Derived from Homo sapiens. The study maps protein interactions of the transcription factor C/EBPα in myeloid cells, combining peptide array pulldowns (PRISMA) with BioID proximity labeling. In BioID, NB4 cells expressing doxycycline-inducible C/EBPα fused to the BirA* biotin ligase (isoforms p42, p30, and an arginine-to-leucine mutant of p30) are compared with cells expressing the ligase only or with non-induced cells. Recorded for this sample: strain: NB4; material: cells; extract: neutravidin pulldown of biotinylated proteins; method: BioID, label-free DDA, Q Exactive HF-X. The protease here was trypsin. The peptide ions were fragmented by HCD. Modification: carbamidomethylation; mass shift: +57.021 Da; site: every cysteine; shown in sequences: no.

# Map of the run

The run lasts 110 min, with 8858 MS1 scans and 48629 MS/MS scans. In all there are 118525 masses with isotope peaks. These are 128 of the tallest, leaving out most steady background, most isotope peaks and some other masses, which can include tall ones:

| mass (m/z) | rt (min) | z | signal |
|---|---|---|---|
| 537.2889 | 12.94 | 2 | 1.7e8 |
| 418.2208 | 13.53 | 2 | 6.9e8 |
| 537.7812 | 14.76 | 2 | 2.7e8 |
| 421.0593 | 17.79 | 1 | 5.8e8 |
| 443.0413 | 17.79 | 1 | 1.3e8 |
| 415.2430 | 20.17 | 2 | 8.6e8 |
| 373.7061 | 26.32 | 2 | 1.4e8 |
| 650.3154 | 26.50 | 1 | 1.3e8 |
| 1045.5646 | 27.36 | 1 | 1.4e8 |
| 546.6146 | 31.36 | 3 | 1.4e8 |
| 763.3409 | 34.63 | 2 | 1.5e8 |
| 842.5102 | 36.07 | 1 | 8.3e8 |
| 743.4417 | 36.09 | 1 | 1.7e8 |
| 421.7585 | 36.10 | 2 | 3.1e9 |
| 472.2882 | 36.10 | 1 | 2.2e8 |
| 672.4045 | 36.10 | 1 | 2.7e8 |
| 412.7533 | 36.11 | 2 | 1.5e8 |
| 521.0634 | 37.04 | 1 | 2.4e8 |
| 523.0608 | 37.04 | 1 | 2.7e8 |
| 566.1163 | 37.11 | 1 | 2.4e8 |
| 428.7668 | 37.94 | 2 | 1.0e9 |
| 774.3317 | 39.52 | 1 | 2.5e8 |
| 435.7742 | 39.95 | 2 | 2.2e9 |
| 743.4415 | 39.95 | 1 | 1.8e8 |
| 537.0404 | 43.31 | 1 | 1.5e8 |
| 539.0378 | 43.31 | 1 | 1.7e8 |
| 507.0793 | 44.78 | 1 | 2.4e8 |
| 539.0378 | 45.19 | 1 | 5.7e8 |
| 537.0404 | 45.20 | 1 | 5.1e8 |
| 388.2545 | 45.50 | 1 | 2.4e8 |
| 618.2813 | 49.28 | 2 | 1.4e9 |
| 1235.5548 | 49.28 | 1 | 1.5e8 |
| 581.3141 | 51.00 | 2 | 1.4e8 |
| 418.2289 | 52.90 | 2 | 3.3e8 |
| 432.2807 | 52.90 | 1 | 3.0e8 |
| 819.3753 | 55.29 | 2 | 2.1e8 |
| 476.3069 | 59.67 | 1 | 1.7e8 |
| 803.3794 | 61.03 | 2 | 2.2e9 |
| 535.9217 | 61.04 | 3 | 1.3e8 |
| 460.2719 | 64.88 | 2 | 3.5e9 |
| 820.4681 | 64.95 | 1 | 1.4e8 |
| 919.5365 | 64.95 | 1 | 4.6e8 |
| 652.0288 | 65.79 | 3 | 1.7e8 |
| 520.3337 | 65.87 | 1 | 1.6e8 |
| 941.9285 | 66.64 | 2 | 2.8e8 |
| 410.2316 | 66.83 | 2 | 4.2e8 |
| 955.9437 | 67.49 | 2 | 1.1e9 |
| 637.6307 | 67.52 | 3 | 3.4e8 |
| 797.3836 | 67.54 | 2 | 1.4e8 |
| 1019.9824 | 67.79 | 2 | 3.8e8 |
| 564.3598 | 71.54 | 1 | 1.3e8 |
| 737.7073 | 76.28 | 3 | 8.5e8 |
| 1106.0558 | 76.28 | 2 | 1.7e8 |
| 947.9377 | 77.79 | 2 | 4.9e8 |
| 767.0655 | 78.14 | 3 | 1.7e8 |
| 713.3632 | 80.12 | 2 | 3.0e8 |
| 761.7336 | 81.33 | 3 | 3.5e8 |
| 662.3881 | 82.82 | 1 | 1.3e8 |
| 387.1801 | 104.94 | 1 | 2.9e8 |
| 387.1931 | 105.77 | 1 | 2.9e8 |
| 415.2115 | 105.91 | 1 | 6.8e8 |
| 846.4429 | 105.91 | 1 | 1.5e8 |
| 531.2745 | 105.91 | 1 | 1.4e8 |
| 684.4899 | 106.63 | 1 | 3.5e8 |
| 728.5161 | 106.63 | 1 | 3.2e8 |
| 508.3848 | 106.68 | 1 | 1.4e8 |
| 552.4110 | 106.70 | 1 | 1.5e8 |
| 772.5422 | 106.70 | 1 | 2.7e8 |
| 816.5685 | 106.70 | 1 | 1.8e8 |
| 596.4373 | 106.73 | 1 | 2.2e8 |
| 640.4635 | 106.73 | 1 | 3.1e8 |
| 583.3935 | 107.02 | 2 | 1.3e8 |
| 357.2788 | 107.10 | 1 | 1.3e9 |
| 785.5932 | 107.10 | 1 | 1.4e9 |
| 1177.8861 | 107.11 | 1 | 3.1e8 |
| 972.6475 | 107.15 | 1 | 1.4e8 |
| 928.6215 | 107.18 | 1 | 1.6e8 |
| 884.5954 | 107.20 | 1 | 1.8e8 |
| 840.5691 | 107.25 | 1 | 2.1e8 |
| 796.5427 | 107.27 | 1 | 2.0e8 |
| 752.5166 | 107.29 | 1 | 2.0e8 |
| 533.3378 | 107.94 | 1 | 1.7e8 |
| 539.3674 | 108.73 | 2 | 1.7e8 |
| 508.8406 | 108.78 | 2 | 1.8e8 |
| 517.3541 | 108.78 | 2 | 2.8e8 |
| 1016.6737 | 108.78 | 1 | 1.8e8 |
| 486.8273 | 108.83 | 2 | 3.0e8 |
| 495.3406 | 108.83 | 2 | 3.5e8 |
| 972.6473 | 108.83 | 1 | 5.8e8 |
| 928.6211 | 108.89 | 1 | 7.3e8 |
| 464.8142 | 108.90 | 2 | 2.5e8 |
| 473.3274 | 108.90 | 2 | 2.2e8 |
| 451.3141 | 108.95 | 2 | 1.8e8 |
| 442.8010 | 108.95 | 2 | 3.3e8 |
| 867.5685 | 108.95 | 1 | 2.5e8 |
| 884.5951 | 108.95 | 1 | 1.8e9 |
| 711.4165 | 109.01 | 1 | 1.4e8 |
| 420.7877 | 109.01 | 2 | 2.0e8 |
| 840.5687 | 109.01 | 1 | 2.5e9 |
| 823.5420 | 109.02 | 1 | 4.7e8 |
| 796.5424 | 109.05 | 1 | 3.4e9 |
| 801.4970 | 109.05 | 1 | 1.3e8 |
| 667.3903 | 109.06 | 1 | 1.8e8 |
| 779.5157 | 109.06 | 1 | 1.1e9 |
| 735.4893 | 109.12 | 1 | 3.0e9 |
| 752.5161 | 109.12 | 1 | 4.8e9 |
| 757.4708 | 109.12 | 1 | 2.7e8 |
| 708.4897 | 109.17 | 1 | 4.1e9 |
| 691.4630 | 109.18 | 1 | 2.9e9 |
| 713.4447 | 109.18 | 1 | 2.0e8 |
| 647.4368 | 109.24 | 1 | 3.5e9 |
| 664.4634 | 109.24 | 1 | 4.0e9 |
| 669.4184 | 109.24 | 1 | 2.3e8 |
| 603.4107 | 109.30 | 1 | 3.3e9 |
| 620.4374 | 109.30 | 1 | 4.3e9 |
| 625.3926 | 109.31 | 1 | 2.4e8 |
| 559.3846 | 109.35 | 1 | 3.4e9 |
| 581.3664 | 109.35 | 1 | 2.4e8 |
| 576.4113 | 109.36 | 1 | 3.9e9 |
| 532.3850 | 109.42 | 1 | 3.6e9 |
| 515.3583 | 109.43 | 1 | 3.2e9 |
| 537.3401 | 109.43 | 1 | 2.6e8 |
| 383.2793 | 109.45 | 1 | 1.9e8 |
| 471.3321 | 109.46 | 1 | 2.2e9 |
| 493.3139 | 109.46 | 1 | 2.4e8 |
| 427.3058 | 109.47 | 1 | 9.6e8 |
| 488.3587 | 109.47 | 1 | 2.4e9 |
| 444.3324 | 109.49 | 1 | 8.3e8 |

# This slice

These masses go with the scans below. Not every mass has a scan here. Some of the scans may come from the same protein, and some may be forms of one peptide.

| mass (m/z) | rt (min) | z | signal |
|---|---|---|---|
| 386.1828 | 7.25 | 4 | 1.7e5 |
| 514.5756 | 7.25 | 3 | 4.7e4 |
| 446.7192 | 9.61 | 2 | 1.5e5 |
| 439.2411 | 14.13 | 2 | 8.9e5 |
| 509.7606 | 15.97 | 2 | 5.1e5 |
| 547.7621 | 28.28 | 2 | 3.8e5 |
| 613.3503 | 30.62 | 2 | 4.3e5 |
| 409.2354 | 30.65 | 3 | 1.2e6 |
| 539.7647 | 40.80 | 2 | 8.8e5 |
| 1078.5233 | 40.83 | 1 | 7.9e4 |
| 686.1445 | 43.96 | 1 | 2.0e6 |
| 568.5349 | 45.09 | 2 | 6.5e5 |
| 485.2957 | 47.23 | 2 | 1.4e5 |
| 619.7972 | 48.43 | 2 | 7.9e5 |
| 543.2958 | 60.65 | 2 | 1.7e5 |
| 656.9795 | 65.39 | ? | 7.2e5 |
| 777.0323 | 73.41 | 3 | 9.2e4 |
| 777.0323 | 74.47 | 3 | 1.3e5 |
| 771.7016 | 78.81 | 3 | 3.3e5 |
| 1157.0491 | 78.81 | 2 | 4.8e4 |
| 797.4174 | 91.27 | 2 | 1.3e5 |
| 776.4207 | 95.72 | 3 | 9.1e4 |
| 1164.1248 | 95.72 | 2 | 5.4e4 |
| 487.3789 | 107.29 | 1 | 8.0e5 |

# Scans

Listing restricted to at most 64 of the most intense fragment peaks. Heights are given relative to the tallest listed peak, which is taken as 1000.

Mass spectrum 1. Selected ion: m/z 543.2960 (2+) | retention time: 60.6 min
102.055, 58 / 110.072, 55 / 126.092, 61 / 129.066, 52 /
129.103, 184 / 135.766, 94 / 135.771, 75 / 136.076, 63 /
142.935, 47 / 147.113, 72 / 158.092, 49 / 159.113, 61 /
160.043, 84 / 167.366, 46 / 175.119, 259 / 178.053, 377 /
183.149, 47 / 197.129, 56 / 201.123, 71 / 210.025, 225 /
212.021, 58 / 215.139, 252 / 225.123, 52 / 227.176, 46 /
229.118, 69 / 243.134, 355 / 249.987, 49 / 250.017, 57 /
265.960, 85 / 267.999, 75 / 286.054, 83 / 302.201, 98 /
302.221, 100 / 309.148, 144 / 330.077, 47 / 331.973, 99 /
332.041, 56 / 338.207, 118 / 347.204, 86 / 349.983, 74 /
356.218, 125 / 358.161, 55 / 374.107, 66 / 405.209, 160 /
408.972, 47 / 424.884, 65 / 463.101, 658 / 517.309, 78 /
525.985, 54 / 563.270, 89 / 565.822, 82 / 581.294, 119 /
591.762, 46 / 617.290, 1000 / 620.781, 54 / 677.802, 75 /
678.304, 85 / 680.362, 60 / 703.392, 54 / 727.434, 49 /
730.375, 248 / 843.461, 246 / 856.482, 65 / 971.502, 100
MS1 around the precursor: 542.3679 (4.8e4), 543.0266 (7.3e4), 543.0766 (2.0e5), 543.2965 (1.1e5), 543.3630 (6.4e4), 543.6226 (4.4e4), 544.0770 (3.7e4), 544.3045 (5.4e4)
Possible identities:
- ELLLPDTER (0.99)
Fragment annotation:
m/z 102.055: a(1)
m/z 158.092: y(1)-NH3
m/z 175.119: y(1)
m/z 215.139: a(2)
m/z 225.123: b(2)-H2O
m/z 243.134: b(2)
m/z 309.148: y(5)++
m/z 338.207: b(3)-H2O
m/z 356.218: b(3)
m/z 405.209: y(3)
m/z 617.290: y(5)
m/z 730.375: y(6)
m/z 843.461: y(7)

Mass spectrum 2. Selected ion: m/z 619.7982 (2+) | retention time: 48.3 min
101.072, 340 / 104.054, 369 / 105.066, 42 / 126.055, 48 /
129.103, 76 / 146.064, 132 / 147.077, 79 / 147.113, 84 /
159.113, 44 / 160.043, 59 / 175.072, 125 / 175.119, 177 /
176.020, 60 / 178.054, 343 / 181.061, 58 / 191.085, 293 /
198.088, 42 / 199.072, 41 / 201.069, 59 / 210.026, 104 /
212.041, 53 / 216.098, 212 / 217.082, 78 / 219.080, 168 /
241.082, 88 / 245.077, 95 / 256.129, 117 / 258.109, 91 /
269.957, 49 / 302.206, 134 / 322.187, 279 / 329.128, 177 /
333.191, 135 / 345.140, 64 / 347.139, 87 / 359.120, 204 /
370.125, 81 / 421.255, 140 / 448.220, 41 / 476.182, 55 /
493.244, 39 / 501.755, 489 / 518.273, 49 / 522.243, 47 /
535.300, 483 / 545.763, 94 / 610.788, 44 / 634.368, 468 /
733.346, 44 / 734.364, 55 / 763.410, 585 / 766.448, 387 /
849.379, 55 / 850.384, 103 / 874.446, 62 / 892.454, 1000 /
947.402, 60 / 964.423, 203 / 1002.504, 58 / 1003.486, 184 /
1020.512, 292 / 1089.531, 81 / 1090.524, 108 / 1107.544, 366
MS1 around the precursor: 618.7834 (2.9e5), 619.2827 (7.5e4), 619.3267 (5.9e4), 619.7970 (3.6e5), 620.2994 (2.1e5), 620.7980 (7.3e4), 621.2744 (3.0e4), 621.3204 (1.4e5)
Possible identities:
- MSQEEVNVFR (0.99)
Fragment annotation:
m/z 101.072: immonium Q
m/z 104.054: immonium M
m/z 175.119: y(1)
m/z 191.085: a(2)
m/z 198.088: internal-SQ-H2O
m/z 201.069: b(2)-H2O
m/z 216.098: internal-SQ
m/z 219.080: b(2)
m/z 258.109: internal-QE
m/z 322.187: y(2)
m/z 329.128: b(3)-H2O
m/z 345.140: internal-SQE
m/z 347.139: b(3)
m/z 421.255: y(3)
m/z 476.182: b(4)
m/z 501.755: y(8)-H2O++
m/z 518.273: y(4)-NH3
m/z 535.300: y(4)
m/z 545.763: y(9)-NH3++
m/z 610.788: prec-H2O++
m/z 634.368: y(5)
m/z 763.410: y(6)
m/z 874.446: y(7)-H2O
m/z 892.454: y(7)
m/z 1002.504: y(8)-H2O
m/z 1003.486: y(8)-NH3
m/z 1020.512: y(8)
m/z 1089.531: y(9)-H2O
m/z 1090.524: y(9)-NH3
m/z 1107.544: y(9)

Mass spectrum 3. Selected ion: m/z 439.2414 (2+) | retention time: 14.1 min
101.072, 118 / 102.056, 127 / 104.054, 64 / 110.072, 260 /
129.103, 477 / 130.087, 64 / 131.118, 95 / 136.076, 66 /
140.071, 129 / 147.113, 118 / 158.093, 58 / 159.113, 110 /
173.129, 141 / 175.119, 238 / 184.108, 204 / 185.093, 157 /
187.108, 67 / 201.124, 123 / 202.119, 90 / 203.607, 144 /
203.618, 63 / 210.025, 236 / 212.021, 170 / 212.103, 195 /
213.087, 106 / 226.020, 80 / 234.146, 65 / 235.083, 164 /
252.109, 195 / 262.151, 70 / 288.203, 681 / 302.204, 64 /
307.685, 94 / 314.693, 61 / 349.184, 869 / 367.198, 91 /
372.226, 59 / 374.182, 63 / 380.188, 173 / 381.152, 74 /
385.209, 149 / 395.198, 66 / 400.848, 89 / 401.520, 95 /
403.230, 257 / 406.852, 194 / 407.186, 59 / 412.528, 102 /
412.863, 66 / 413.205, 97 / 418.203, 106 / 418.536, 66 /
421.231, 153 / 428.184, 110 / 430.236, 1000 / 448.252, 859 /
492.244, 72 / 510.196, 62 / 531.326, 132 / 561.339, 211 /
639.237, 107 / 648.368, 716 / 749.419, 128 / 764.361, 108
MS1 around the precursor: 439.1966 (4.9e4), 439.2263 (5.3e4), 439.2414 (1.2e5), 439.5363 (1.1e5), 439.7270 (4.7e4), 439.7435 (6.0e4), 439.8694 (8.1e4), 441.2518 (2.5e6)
Possible identities:
- QTSLVSSR (0.99)
Fragment annotation:
m/z 101.072: a(1)
m/z 158.093: y(1)-NH3
m/z 159.113: internal-VS-CO
m/z 173.129: internal-SL-CO
m/z 175.119: y(1)
m/z 187.108: internal-VS
m/z 201.124: internal-SL
m/z 202.119: a(2)
m/z 212.103: b(2)-H2O
m/z 213.087: b(2)-NH3
m/z 262.151: y(2)
m/z 349.184: y(3)
m/z 413.205: b(4)-NH3
m/z 448.252: y(4)
m/z 561.339: y(5)
m/z 648.368: y(6)
m/z 749.419: y(7)
Probably co-isolated: NHEEEM[Oxidation]KDLR/3 at m/z 439.54, with b(2) 252.109, y(2) 288.203, b(3) 381.152, y(3) 403.230, b(4) 510.196, y(4) 531.326, b(5) 639.237

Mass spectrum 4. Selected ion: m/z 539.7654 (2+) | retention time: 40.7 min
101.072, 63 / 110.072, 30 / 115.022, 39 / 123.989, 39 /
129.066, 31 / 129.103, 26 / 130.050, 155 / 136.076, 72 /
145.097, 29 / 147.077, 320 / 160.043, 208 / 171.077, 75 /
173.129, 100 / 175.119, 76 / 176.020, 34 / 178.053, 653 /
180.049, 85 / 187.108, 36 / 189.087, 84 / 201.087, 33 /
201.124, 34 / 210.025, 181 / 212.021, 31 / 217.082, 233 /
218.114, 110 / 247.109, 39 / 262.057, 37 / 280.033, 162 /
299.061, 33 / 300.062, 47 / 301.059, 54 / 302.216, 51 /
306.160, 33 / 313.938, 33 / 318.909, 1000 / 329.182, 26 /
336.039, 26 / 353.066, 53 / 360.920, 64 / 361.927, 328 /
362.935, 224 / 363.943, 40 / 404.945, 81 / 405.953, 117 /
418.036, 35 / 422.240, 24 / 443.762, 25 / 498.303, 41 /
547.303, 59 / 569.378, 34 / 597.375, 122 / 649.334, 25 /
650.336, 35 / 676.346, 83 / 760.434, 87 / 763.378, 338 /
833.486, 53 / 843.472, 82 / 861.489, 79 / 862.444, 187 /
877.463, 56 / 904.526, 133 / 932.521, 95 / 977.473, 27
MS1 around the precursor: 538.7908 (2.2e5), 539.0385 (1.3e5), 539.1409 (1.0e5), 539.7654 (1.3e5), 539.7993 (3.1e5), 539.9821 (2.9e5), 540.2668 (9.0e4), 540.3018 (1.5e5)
Possible identities:
- TDVSEQLMR (0.99)
Fragment annotation:
m/z 101.072: immonium Q
m/z 175.119: y(1)
m/z 189.087: a(2)
m/z 217.082: b(2)
m/z 306.160: y(2)
m/z 547.303: y(4)
m/z 676.346: y(5)
m/z 763.378: y(6)
m/z 862.444: y(7)
m/z 977.473: y(8)

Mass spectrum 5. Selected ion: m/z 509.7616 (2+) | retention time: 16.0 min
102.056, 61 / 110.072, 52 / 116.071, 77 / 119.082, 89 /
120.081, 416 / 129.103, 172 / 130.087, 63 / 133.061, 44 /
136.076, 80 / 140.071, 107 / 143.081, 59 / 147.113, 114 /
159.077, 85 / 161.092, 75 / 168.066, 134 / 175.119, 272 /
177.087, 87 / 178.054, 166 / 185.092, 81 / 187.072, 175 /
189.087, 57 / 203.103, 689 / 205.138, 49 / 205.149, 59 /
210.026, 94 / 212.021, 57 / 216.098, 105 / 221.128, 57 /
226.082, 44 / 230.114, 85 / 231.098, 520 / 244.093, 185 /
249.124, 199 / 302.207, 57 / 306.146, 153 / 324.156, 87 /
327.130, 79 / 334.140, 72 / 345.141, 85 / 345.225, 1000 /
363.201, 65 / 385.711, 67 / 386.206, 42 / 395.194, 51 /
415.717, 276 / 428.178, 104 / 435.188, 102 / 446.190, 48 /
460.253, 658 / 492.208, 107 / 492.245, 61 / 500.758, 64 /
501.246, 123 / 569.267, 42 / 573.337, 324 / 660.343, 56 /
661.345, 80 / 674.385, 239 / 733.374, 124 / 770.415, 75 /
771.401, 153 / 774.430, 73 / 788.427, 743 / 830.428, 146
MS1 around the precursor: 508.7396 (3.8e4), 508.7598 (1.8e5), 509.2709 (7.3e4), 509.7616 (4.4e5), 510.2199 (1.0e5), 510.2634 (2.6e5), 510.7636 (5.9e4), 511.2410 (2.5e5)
Possible identities:
- TENTSIPTR (0.90)
- TENTISPTR (0.05)
Fragment annotation, assuming the first:
m/z 102.056: immonium E
m/z 175.119: y(1)
m/z 203.103: a(2)
m/z 231.098: b(2)
m/z 327.130: b(3)-H2O
m/z 345.141: b(3)
m/z 385.711: y(7)-H2O++
m/z 386.206: y(7)-NH3++
m/z 428.178: b(4)-H2O
m/z 446.190: b(4)
m/z 500.758: prec-H2O++
m/z 501.246: prec-NH3++
m/z 573.337: y(5)
m/z 674.385: y(6)
m/z 770.415: y(7)-H2O
m/z 771.401: y(7)-NH3
m/z 788.427: y(7)

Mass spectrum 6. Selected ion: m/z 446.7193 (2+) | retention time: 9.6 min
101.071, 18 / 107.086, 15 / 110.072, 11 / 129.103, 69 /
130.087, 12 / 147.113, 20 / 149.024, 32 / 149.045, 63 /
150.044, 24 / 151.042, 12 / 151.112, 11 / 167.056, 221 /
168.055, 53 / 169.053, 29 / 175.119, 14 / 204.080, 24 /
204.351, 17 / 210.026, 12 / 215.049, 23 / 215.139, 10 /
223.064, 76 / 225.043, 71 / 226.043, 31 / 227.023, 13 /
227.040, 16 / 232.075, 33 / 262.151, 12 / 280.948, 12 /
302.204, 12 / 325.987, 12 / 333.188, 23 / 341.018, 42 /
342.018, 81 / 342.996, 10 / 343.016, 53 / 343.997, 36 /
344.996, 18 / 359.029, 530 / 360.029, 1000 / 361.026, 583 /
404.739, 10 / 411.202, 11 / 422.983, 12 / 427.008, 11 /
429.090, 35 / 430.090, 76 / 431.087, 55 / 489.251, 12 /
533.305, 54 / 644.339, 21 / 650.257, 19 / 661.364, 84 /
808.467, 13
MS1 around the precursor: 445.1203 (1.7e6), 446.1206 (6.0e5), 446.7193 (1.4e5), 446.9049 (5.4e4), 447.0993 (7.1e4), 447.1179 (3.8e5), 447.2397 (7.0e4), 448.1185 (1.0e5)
Possible identities:
- ACQSLASR (0.90)
Fragment annotation:
m/z 101.071: immonium Q
m/z 175.119: y(1)
m/z 204.080: a(2)
m/z 232.075: b(2)
m/z 262.151: y(2)
m/z 333.188: y(3)
m/z 411.202: y(7)++
m/z 533.305: y(5)
m/z 644.339: y(6)-NH3
m/z 661.364: y(6)

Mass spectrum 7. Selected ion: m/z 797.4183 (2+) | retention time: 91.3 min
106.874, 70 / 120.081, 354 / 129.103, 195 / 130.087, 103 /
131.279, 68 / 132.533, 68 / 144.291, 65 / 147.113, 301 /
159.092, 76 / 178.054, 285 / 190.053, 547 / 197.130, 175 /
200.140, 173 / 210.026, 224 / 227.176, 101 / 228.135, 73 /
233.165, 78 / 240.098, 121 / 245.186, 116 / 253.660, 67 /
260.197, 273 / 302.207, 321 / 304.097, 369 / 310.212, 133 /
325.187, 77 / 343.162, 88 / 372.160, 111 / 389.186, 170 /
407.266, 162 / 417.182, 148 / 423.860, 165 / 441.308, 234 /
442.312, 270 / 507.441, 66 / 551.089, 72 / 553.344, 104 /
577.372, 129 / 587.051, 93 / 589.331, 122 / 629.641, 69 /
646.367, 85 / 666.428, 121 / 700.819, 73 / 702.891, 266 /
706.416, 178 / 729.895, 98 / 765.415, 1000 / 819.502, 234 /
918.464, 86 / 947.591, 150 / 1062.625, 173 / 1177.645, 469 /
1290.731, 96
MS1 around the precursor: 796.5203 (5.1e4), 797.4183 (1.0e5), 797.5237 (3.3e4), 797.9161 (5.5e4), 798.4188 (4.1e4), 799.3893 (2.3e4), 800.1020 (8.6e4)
Possible identities:
- [Acetyl]-M[Oxidation]NIDDKLEGLFLK (0.99)
Fragment annotation:
m/z 120.081: immonium F
m/z 129.103: y(1)-H2O
m/z 130.087: y(1)-NH3
m/z 147.113: y(1)
m/z 190.053: b(1)
m/z 200.140: internal-NI-CO
m/z 228.135: internal-NI
m/z 240.098: b(2)-CH4SO
m/z 260.197: y(2)
m/z 304.097: b(2)
m/z 343.162: internal-NID
m/z 389.186: a(3)
m/z 407.266: y(3)
m/z 417.182: b(3)
m/z 577.372: y(5)
m/z 589.331: y(10)++
m/z 702.891: y(12)++
m/z 706.416: y(6)
m/z 765.415: prec-CH4SO++
m/z 819.502: y(7)
m/z 947.591: y(8)
m/z 1062.625: y(9)
m/z 1177.645: y(10)
m/z 1290.731: y(11)

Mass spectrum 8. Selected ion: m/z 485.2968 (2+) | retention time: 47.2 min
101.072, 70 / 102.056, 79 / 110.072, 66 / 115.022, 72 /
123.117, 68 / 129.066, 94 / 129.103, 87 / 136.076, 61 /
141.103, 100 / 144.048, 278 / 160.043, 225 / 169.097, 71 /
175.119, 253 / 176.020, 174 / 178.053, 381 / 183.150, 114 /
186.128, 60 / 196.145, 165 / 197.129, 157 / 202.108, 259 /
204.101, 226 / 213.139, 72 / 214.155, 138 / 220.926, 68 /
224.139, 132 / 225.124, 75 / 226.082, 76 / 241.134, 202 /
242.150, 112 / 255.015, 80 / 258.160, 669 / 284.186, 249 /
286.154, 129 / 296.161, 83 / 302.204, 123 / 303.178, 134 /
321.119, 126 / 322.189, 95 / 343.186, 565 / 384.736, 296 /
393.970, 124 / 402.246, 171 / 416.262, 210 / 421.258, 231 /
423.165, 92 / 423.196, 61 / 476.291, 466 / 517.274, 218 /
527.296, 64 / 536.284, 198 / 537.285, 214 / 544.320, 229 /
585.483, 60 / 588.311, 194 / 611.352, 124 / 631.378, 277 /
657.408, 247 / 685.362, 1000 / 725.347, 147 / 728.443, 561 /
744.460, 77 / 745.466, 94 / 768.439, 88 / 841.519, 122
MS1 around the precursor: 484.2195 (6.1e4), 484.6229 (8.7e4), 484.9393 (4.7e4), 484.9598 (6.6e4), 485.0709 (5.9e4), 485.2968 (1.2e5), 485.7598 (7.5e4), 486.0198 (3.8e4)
Possible identities:
- QLALQLQR (0.99)
Fragment annotation:
m/z 101.072: a(1)
m/z 175.119: y(1)
m/z 214.155: a(2)
m/z 224.139: b(2)-H2O
m/z 225.124: b(2)-NH3
m/z 242.150: b(2)
m/z 286.154: y(2)-NH3
m/z 296.161: b(3)-NH3
m/z 303.178: y(2)
m/z 416.262: y(3)
m/z 476.291: prec-H2O++
m/z 527.296: y(4)-NH3
m/z 544.320: y(4)
m/z 657.408: y(5)
m/z 728.443: y(6)
m/z 841.519: y(7)

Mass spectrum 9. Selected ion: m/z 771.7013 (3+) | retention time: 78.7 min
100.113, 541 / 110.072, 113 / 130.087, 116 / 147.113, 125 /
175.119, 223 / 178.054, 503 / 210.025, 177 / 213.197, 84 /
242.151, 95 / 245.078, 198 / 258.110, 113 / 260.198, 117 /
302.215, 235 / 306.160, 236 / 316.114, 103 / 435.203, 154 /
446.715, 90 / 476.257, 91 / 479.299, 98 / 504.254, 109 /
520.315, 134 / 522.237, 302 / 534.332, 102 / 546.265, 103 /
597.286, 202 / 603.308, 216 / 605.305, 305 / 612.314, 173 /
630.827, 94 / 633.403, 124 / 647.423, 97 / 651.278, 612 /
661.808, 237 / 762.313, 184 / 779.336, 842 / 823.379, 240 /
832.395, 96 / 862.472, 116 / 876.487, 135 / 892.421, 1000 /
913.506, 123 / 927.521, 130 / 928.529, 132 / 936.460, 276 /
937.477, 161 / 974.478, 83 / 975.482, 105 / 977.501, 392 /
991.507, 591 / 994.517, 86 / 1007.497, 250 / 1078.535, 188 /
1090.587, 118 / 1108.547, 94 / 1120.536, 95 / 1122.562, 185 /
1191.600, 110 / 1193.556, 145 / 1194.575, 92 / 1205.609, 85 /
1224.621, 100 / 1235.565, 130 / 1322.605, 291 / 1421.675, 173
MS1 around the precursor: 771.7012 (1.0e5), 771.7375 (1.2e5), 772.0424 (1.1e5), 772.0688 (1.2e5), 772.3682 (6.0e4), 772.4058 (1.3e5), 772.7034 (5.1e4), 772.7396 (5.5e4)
Possible identities:
- SMPHQEILAADEVLQESEMR (0.99)
Fragment annotation:
m/z 110.072: immonium H
m/z 175.119: y(1)
m/z 242.151: internal-LQ
m/z 245.078: internal-DE
m/z 258.110: internal-QE
m/z 306.160: y(2)
m/z 316.114: internal-ADE
m/z 435.203: y(3)
m/z 446.715: y(7)++
m/z 504.254: b(9)++
m/z 522.237: y(4)
m/z 597.286: b(11)++
m/z 605.305: internal-PHQEI
m/z 651.278: y(5)
m/z 661.808: b(12)++
m/z 762.313: y(6)-NH3
m/z 779.336: y(6)
m/z 823.379: b(7)
m/z 892.421: y(7)
m/z 936.460: b(8)
m/z 1007.497: b(9)
m/z 1078.535: b(10)
m/z 1120.536: y(9)
m/z 1193.556: b(11)
m/z 1235.565: y(10)
m/z 1322.605: b(12)
m/z 1421.675: b(13)

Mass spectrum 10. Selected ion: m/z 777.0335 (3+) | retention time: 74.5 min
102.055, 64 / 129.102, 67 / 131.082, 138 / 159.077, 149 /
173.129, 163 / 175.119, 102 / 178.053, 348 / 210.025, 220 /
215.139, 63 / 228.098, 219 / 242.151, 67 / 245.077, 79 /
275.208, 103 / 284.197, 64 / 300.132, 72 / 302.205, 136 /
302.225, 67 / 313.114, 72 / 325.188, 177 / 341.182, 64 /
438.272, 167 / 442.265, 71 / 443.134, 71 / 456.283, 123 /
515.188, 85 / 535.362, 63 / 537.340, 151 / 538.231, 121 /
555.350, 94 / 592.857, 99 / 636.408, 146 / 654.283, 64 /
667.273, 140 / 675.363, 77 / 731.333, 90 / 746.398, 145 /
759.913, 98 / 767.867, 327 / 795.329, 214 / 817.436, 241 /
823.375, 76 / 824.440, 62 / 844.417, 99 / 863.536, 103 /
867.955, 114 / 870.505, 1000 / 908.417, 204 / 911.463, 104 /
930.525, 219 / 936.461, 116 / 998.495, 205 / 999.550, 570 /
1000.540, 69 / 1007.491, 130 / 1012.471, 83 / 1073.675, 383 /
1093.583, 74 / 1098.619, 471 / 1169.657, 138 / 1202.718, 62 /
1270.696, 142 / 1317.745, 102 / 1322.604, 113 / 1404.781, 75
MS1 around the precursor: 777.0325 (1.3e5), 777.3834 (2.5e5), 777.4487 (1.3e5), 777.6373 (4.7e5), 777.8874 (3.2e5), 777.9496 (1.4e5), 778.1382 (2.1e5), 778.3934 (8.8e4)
Compared with scan 9, the neutral mass is about 16.00 Da heavier. The peaks in common include scan 9's b(7), b(8), b(9), b(12) and y(1). Shifted by that mass: scan 9's y(4) to 538.231, y(5) to 667.273, y(6) to 795.329, y(7) to 908.417.
Possible identities:
- SMPHQEILAADEVLQESEM[Oxidation]R (0.90)
Fragment annotation:
m/z 102.055: immonium E
m/z 175.119: y(1)
m/z 538.231: y(4)
m/z 667.273: y(5)
m/z 731.333: y(6)-CH4SO
m/z 795.329: y(6)
m/z 823.375: b(7)
m/z 844.417: y(7)-CH4SO
m/z 908.417: y(7)
m/z 936.461: b(8)
m/z 1007.491: b(9)
m/z 1322.604: b(12)
Probably co-isolated: GIITAVEPSTPTVLR/2 at m/z 777.45, with b(3) 284.197, b(5) 456.283, b(6) 555.350, y(8) 870.505, y(9) 999.550, y(10) 1098.619, y(11) 1169.657, y(12) 1270.696

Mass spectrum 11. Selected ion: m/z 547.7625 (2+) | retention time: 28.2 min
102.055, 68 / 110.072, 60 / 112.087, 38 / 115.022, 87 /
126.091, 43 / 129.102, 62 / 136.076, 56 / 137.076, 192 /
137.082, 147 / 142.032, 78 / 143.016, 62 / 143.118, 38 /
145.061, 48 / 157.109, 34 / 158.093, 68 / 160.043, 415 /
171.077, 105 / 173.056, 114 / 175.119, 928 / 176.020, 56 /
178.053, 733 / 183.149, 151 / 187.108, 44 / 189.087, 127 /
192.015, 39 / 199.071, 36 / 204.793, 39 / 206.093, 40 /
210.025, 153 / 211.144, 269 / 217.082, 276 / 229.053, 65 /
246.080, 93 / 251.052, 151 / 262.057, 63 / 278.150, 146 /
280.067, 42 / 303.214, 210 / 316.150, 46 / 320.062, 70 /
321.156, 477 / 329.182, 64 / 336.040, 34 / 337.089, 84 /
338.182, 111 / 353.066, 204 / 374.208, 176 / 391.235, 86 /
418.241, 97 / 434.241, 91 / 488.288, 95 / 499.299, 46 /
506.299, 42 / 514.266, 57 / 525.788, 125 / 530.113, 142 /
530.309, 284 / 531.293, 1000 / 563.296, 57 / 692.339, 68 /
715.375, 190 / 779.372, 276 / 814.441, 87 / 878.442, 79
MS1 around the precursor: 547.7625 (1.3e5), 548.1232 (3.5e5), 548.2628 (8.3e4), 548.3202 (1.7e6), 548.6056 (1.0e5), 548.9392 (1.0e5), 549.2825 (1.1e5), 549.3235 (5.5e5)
Relative to scan 4, the neutral mass is about 15.99 Da heavier. The peaks in common include that scan's b(2) and y(1). Shifted by that mass: that scan's y(4) to 563.296, y(5) to 692.339, y(6) to 779.372, y(7) to 878.442.
Possible identities:
- TDVSEQLM[Oxidation]R (0.99)
Fragment annotation:
m/z 102.055: immonium E
m/z 112.087: immonium R-NH3
m/z 157.109: y(1)-H2O
m/z 158.093: y(1)-NH3
m/z 175.119: y(1)
m/z 189.087: a(2)
m/z 199.071: b(2)-H2O
m/z 217.082: b(2)
m/z 316.150: b(3)
m/z 499.299: y(4)-CH4SO
m/z 563.296: y(4)
m/z 692.339: y(5)
m/z 715.375: y(6)-CH4SO
m/z 779.372: y(6)
m/z 814.441: y(7)-CH4SO
m/z 878.442: y(7)

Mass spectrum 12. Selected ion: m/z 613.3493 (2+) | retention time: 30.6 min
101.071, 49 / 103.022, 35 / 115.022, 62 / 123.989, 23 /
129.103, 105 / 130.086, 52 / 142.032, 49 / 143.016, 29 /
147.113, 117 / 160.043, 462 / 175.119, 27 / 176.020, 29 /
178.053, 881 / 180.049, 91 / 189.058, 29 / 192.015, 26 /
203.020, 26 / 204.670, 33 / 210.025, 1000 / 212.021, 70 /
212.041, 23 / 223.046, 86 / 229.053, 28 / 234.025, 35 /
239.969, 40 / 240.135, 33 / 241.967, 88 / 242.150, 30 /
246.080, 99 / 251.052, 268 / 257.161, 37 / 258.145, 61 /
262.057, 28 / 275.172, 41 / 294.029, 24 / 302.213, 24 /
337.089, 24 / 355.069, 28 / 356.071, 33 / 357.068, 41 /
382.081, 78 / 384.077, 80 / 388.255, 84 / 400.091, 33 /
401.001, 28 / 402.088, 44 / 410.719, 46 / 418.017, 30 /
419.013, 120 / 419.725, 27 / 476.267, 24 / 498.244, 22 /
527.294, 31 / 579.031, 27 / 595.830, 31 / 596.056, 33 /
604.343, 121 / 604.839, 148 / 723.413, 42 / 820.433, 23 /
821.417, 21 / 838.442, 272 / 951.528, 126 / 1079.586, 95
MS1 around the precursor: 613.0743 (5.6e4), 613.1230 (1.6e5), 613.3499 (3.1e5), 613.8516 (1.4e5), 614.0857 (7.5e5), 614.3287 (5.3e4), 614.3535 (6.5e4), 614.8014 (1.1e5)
Possible identities:
- QIREPVDLQK (0.99)
Fragment annotation:
m/z 101.071: a(1)
m/z 129.103: y(1)-H2O
m/z 130.086: y(1)-NH3
m/z 147.113: y(1)
m/z 242.150: b(2)
m/z 257.161: y(2)-H2O
m/z 258.145: y(2)-NH3
m/z 275.172: y(2)
m/z 388.255: y(3)
m/z 410.719: b(7)-H2O++
m/z 419.725: b(7)++
m/z 476.267: b(8)++
m/z 527.294: b(4)
m/z 604.343: prec-H2O++
m/z 604.839: prec-NH3++
m/z 723.413: b(6)
m/z 820.433: b(7)-H2O
m/z 821.417: b(7)-NH3
m/z 838.442: b(7)
m/z 951.528: b(8)
m/z 1079.586: b(9)

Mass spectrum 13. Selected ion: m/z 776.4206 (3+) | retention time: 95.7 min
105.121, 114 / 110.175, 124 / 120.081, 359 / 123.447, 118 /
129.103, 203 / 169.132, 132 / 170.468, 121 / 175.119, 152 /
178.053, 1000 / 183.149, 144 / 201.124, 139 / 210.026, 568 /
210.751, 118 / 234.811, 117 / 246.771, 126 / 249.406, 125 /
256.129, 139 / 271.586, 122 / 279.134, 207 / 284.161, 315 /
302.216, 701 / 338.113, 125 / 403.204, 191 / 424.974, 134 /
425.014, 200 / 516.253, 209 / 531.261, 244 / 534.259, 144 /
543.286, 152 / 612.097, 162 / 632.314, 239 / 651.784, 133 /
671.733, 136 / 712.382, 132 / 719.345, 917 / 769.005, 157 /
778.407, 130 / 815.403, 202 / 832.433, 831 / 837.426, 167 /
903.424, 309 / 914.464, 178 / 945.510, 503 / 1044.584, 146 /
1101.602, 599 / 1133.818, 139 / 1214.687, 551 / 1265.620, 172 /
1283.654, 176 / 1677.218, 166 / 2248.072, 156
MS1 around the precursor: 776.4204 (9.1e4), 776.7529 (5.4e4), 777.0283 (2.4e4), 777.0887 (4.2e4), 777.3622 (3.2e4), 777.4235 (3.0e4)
Possible identities:
- VTTMTPASNPIIGVLLSTQNNR (0.99)
Fragment annotation:
m/z 175.119: y(1)
m/z 201.124: b(2)
m/z 256.129: internal-PAS
m/z 284.161: b(3)-H2O
m/z 403.204: y(3)
m/z 516.253: b(5)-H2O
m/z 531.261: y(4)
m/z 534.259: b(5)
m/z 632.314: y(5)
m/z 719.345: y(6)
m/z 815.403: y(7)-NH3
m/z 832.433: y(7)
m/z 903.424: b(9)
m/z 945.510: y(8)
m/z 1044.584: y(9)
m/z 1101.602: y(10)
m/z 1214.687: y(11)
m/z 1283.654: b(13)

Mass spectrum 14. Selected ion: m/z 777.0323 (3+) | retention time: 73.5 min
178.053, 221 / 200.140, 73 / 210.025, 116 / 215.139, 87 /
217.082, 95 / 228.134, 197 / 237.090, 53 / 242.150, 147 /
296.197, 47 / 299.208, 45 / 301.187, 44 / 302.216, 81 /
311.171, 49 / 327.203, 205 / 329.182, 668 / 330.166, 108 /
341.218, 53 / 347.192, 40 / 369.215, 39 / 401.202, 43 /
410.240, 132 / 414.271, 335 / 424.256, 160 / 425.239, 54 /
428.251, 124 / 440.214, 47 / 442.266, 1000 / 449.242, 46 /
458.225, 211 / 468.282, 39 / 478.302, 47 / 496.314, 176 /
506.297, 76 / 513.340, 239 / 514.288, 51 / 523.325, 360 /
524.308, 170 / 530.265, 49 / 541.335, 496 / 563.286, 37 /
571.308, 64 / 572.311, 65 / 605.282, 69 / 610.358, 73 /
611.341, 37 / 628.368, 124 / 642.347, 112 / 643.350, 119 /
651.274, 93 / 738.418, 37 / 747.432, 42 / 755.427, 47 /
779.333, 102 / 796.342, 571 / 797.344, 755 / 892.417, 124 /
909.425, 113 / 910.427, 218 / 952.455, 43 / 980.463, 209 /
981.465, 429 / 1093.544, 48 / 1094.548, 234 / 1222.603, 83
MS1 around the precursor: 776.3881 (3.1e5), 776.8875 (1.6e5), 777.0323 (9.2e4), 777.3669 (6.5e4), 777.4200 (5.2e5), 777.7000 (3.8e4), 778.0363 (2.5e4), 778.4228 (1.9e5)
Compared with scan 9, this peptide measures about 15.99 Da heavier. Shared peaks include that scan's y(5), y(6) and y(7). Shifted by that mass, divided by the ion's charge: that scan's b(8) to 952.455, b(11)++ to 605.282.
Possible identities:
- SM[Oxidation]PHQEILAADEVLQESEMR (0.90)
Fragment annotation:
m/z 605.282: b(11)++
m/z 651.274: y(5)
m/z 779.333: y(6)
m/z 892.417: y(7)
m/z 952.455: b(8)
Probably co-isolated: TDIQIALPSGCYGR/2 at m/z 775.89, with b(2) 217.082, b(3) 330.166, b(4) 458.225, b(5) 571.308, b(6) 642.347, b(7) 755.427, y(7) 796.342, y(8) 909.425, y(9) 980.463, y(10) 1093.544

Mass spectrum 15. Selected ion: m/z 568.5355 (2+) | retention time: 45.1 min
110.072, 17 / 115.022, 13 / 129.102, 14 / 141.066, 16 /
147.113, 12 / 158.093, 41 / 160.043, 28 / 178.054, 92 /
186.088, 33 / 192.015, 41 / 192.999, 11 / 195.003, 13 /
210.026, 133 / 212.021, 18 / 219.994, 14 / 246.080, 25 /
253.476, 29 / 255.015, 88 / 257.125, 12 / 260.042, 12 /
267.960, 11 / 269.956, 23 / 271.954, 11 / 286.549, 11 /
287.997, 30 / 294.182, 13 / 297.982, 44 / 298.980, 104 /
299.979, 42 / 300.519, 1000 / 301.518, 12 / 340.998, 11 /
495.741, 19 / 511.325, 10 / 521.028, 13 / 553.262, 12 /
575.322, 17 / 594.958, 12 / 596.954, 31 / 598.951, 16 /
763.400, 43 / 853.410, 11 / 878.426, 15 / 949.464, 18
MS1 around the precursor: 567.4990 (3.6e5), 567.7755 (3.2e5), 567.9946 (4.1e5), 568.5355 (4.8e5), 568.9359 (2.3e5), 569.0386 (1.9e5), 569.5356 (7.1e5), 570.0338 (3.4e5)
Possible identities: no confident match
Part of the spectrum fits: NAADPISGDFK/2 at m/z 567.78, with y(1) 147.113, b(2) 186.088, b(3) 257.125, y(2) 294.182, y(5) 553.262, y(7) 763.400, y(8) 878.426, y(9) 949.464

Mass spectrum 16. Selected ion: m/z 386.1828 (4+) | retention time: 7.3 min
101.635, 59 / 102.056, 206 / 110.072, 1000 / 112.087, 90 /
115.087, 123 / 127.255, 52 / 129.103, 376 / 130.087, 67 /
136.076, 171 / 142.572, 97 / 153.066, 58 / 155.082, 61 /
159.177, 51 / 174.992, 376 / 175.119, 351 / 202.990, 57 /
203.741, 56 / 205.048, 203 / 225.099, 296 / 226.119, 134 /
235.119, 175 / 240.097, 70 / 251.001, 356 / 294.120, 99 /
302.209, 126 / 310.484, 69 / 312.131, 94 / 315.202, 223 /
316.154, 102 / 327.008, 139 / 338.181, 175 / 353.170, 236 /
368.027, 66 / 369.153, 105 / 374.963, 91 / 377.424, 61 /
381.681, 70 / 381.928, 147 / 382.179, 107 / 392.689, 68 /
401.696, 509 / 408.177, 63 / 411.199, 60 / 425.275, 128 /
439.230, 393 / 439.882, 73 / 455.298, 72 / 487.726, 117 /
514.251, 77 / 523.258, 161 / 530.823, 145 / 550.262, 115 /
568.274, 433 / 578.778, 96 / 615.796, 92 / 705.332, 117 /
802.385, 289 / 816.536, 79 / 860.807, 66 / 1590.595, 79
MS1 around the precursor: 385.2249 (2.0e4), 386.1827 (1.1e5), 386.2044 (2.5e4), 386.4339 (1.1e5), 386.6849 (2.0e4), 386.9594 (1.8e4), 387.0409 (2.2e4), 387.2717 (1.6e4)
Possible identities:
- HSSGQDKPHETYR (0.99)
Fragment annotation:
m/z 102.056: immonium E
m/z 110.072: immonium H
m/z 112.087: immonium R-NH3
m/z 136.076: immonium Y
m/z 175.119: y(1)
m/z 225.099: b(2)
m/z 235.119: internal-PH
m/z 294.120: b(3)-H2O
m/z 312.131: b(3)
m/z 338.181: y(2)
m/z 353.170: y(5)++
m/z 369.153: b(4)
m/z 381.681: prec-H2O++++
m/z 381.928: prec-NH3++++
m/z 382.179: prec-NH3++++ isotope
m/z 392.689: y(6)-H2O++
m/z 401.696: y(6)++
m/z 439.230: y(3)
m/z 439.882: y(11)+++
m/z 487.726: b(9)++
m/z 514.251: y(8)-H2O++
m/z 523.258: y(8)++
m/z 550.262: y(4)-H2O
m/z 568.274: y(4)
m/z 578.778: y(9)-NH3++
m/z 615.796: y(10)++
m/z 705.332: y(5)
m/z 802.385: y(6)

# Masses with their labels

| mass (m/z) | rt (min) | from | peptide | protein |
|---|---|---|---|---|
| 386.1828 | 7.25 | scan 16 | HSSGQDKPHETYR | GTF3C1 |
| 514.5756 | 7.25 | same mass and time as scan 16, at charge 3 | HSSGQDKPHETYR | GTF3C1 |
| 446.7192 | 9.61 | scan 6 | ACQSLASR | GTF3C1 |
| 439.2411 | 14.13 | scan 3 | QTSLVSSR | SNW1 |
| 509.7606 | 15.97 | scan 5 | TENTSIPTR | GTF3C4 |
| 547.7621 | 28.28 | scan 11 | TDVSEQLM[Oxidation]R | ZNF148 |
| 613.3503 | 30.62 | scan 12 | QIREPVDLQK | ZNF148 |
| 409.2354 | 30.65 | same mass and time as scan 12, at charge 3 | QIREPVDLQK | ZNF148 |
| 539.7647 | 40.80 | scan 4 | TDVSEQLMR | ZNF148 |
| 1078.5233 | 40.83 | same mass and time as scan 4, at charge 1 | TDVSEQLMR | ZNF148 |
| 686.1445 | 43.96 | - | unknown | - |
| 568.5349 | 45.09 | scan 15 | unknown | - |
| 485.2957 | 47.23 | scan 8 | QLALQLQR | RNF169 |
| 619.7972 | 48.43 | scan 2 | MSQEEVNVFR | DDX46 |
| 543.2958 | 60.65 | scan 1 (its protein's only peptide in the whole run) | ELLLPDTER | IPO4 (rests on one peptide) |
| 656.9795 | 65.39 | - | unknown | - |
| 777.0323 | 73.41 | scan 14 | SM[Oxidation]PHQEILAADEVLQESEMR | ZNF148 |
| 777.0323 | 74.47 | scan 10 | SMPHQEILAADEVLQESEM[Oxidation]R | ZNF148 |
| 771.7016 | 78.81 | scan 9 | SMPHQEILAADEVLQESEMR | ZNF148 |
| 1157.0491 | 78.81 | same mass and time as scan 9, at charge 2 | SMPHQEILAADEVLQESEMR | ZNF148 |
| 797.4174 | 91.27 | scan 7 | [Acetyl]-M[Oxidation]NIDDKLEGLFLK | ZNF148 |
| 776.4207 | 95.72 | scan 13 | VTTMTPASNPIIGVLLSTQNNR | RNF169 |
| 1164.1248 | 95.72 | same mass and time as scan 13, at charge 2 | VTTMTPASNPIIGVLLSTQNNR | RNF169 |
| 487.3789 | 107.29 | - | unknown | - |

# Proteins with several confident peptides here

- Scans 4, 7, 9, 10, 11, 12 and 14: 4 peptides of Zinc finger protein 148 (ZNF148, Q9UQR1). These scans cover residues 1-13, 51-70, 121-129 and 133-142 of its 794 residues.
- Scans 6 and 16: 2 peptides of General transcription factor 3C polypeptide 1 (GTF3C1, Q12789). These scans cover residues 543-550 and 601-613 of its 2109 residues.
- Scans 8 and 13: 2 peptides of E3 ubiquitin-protein ligase RNF169 (RNF169, Q8NCN4). These scans cover residues 315-336 and 671-678 of its 708 residues.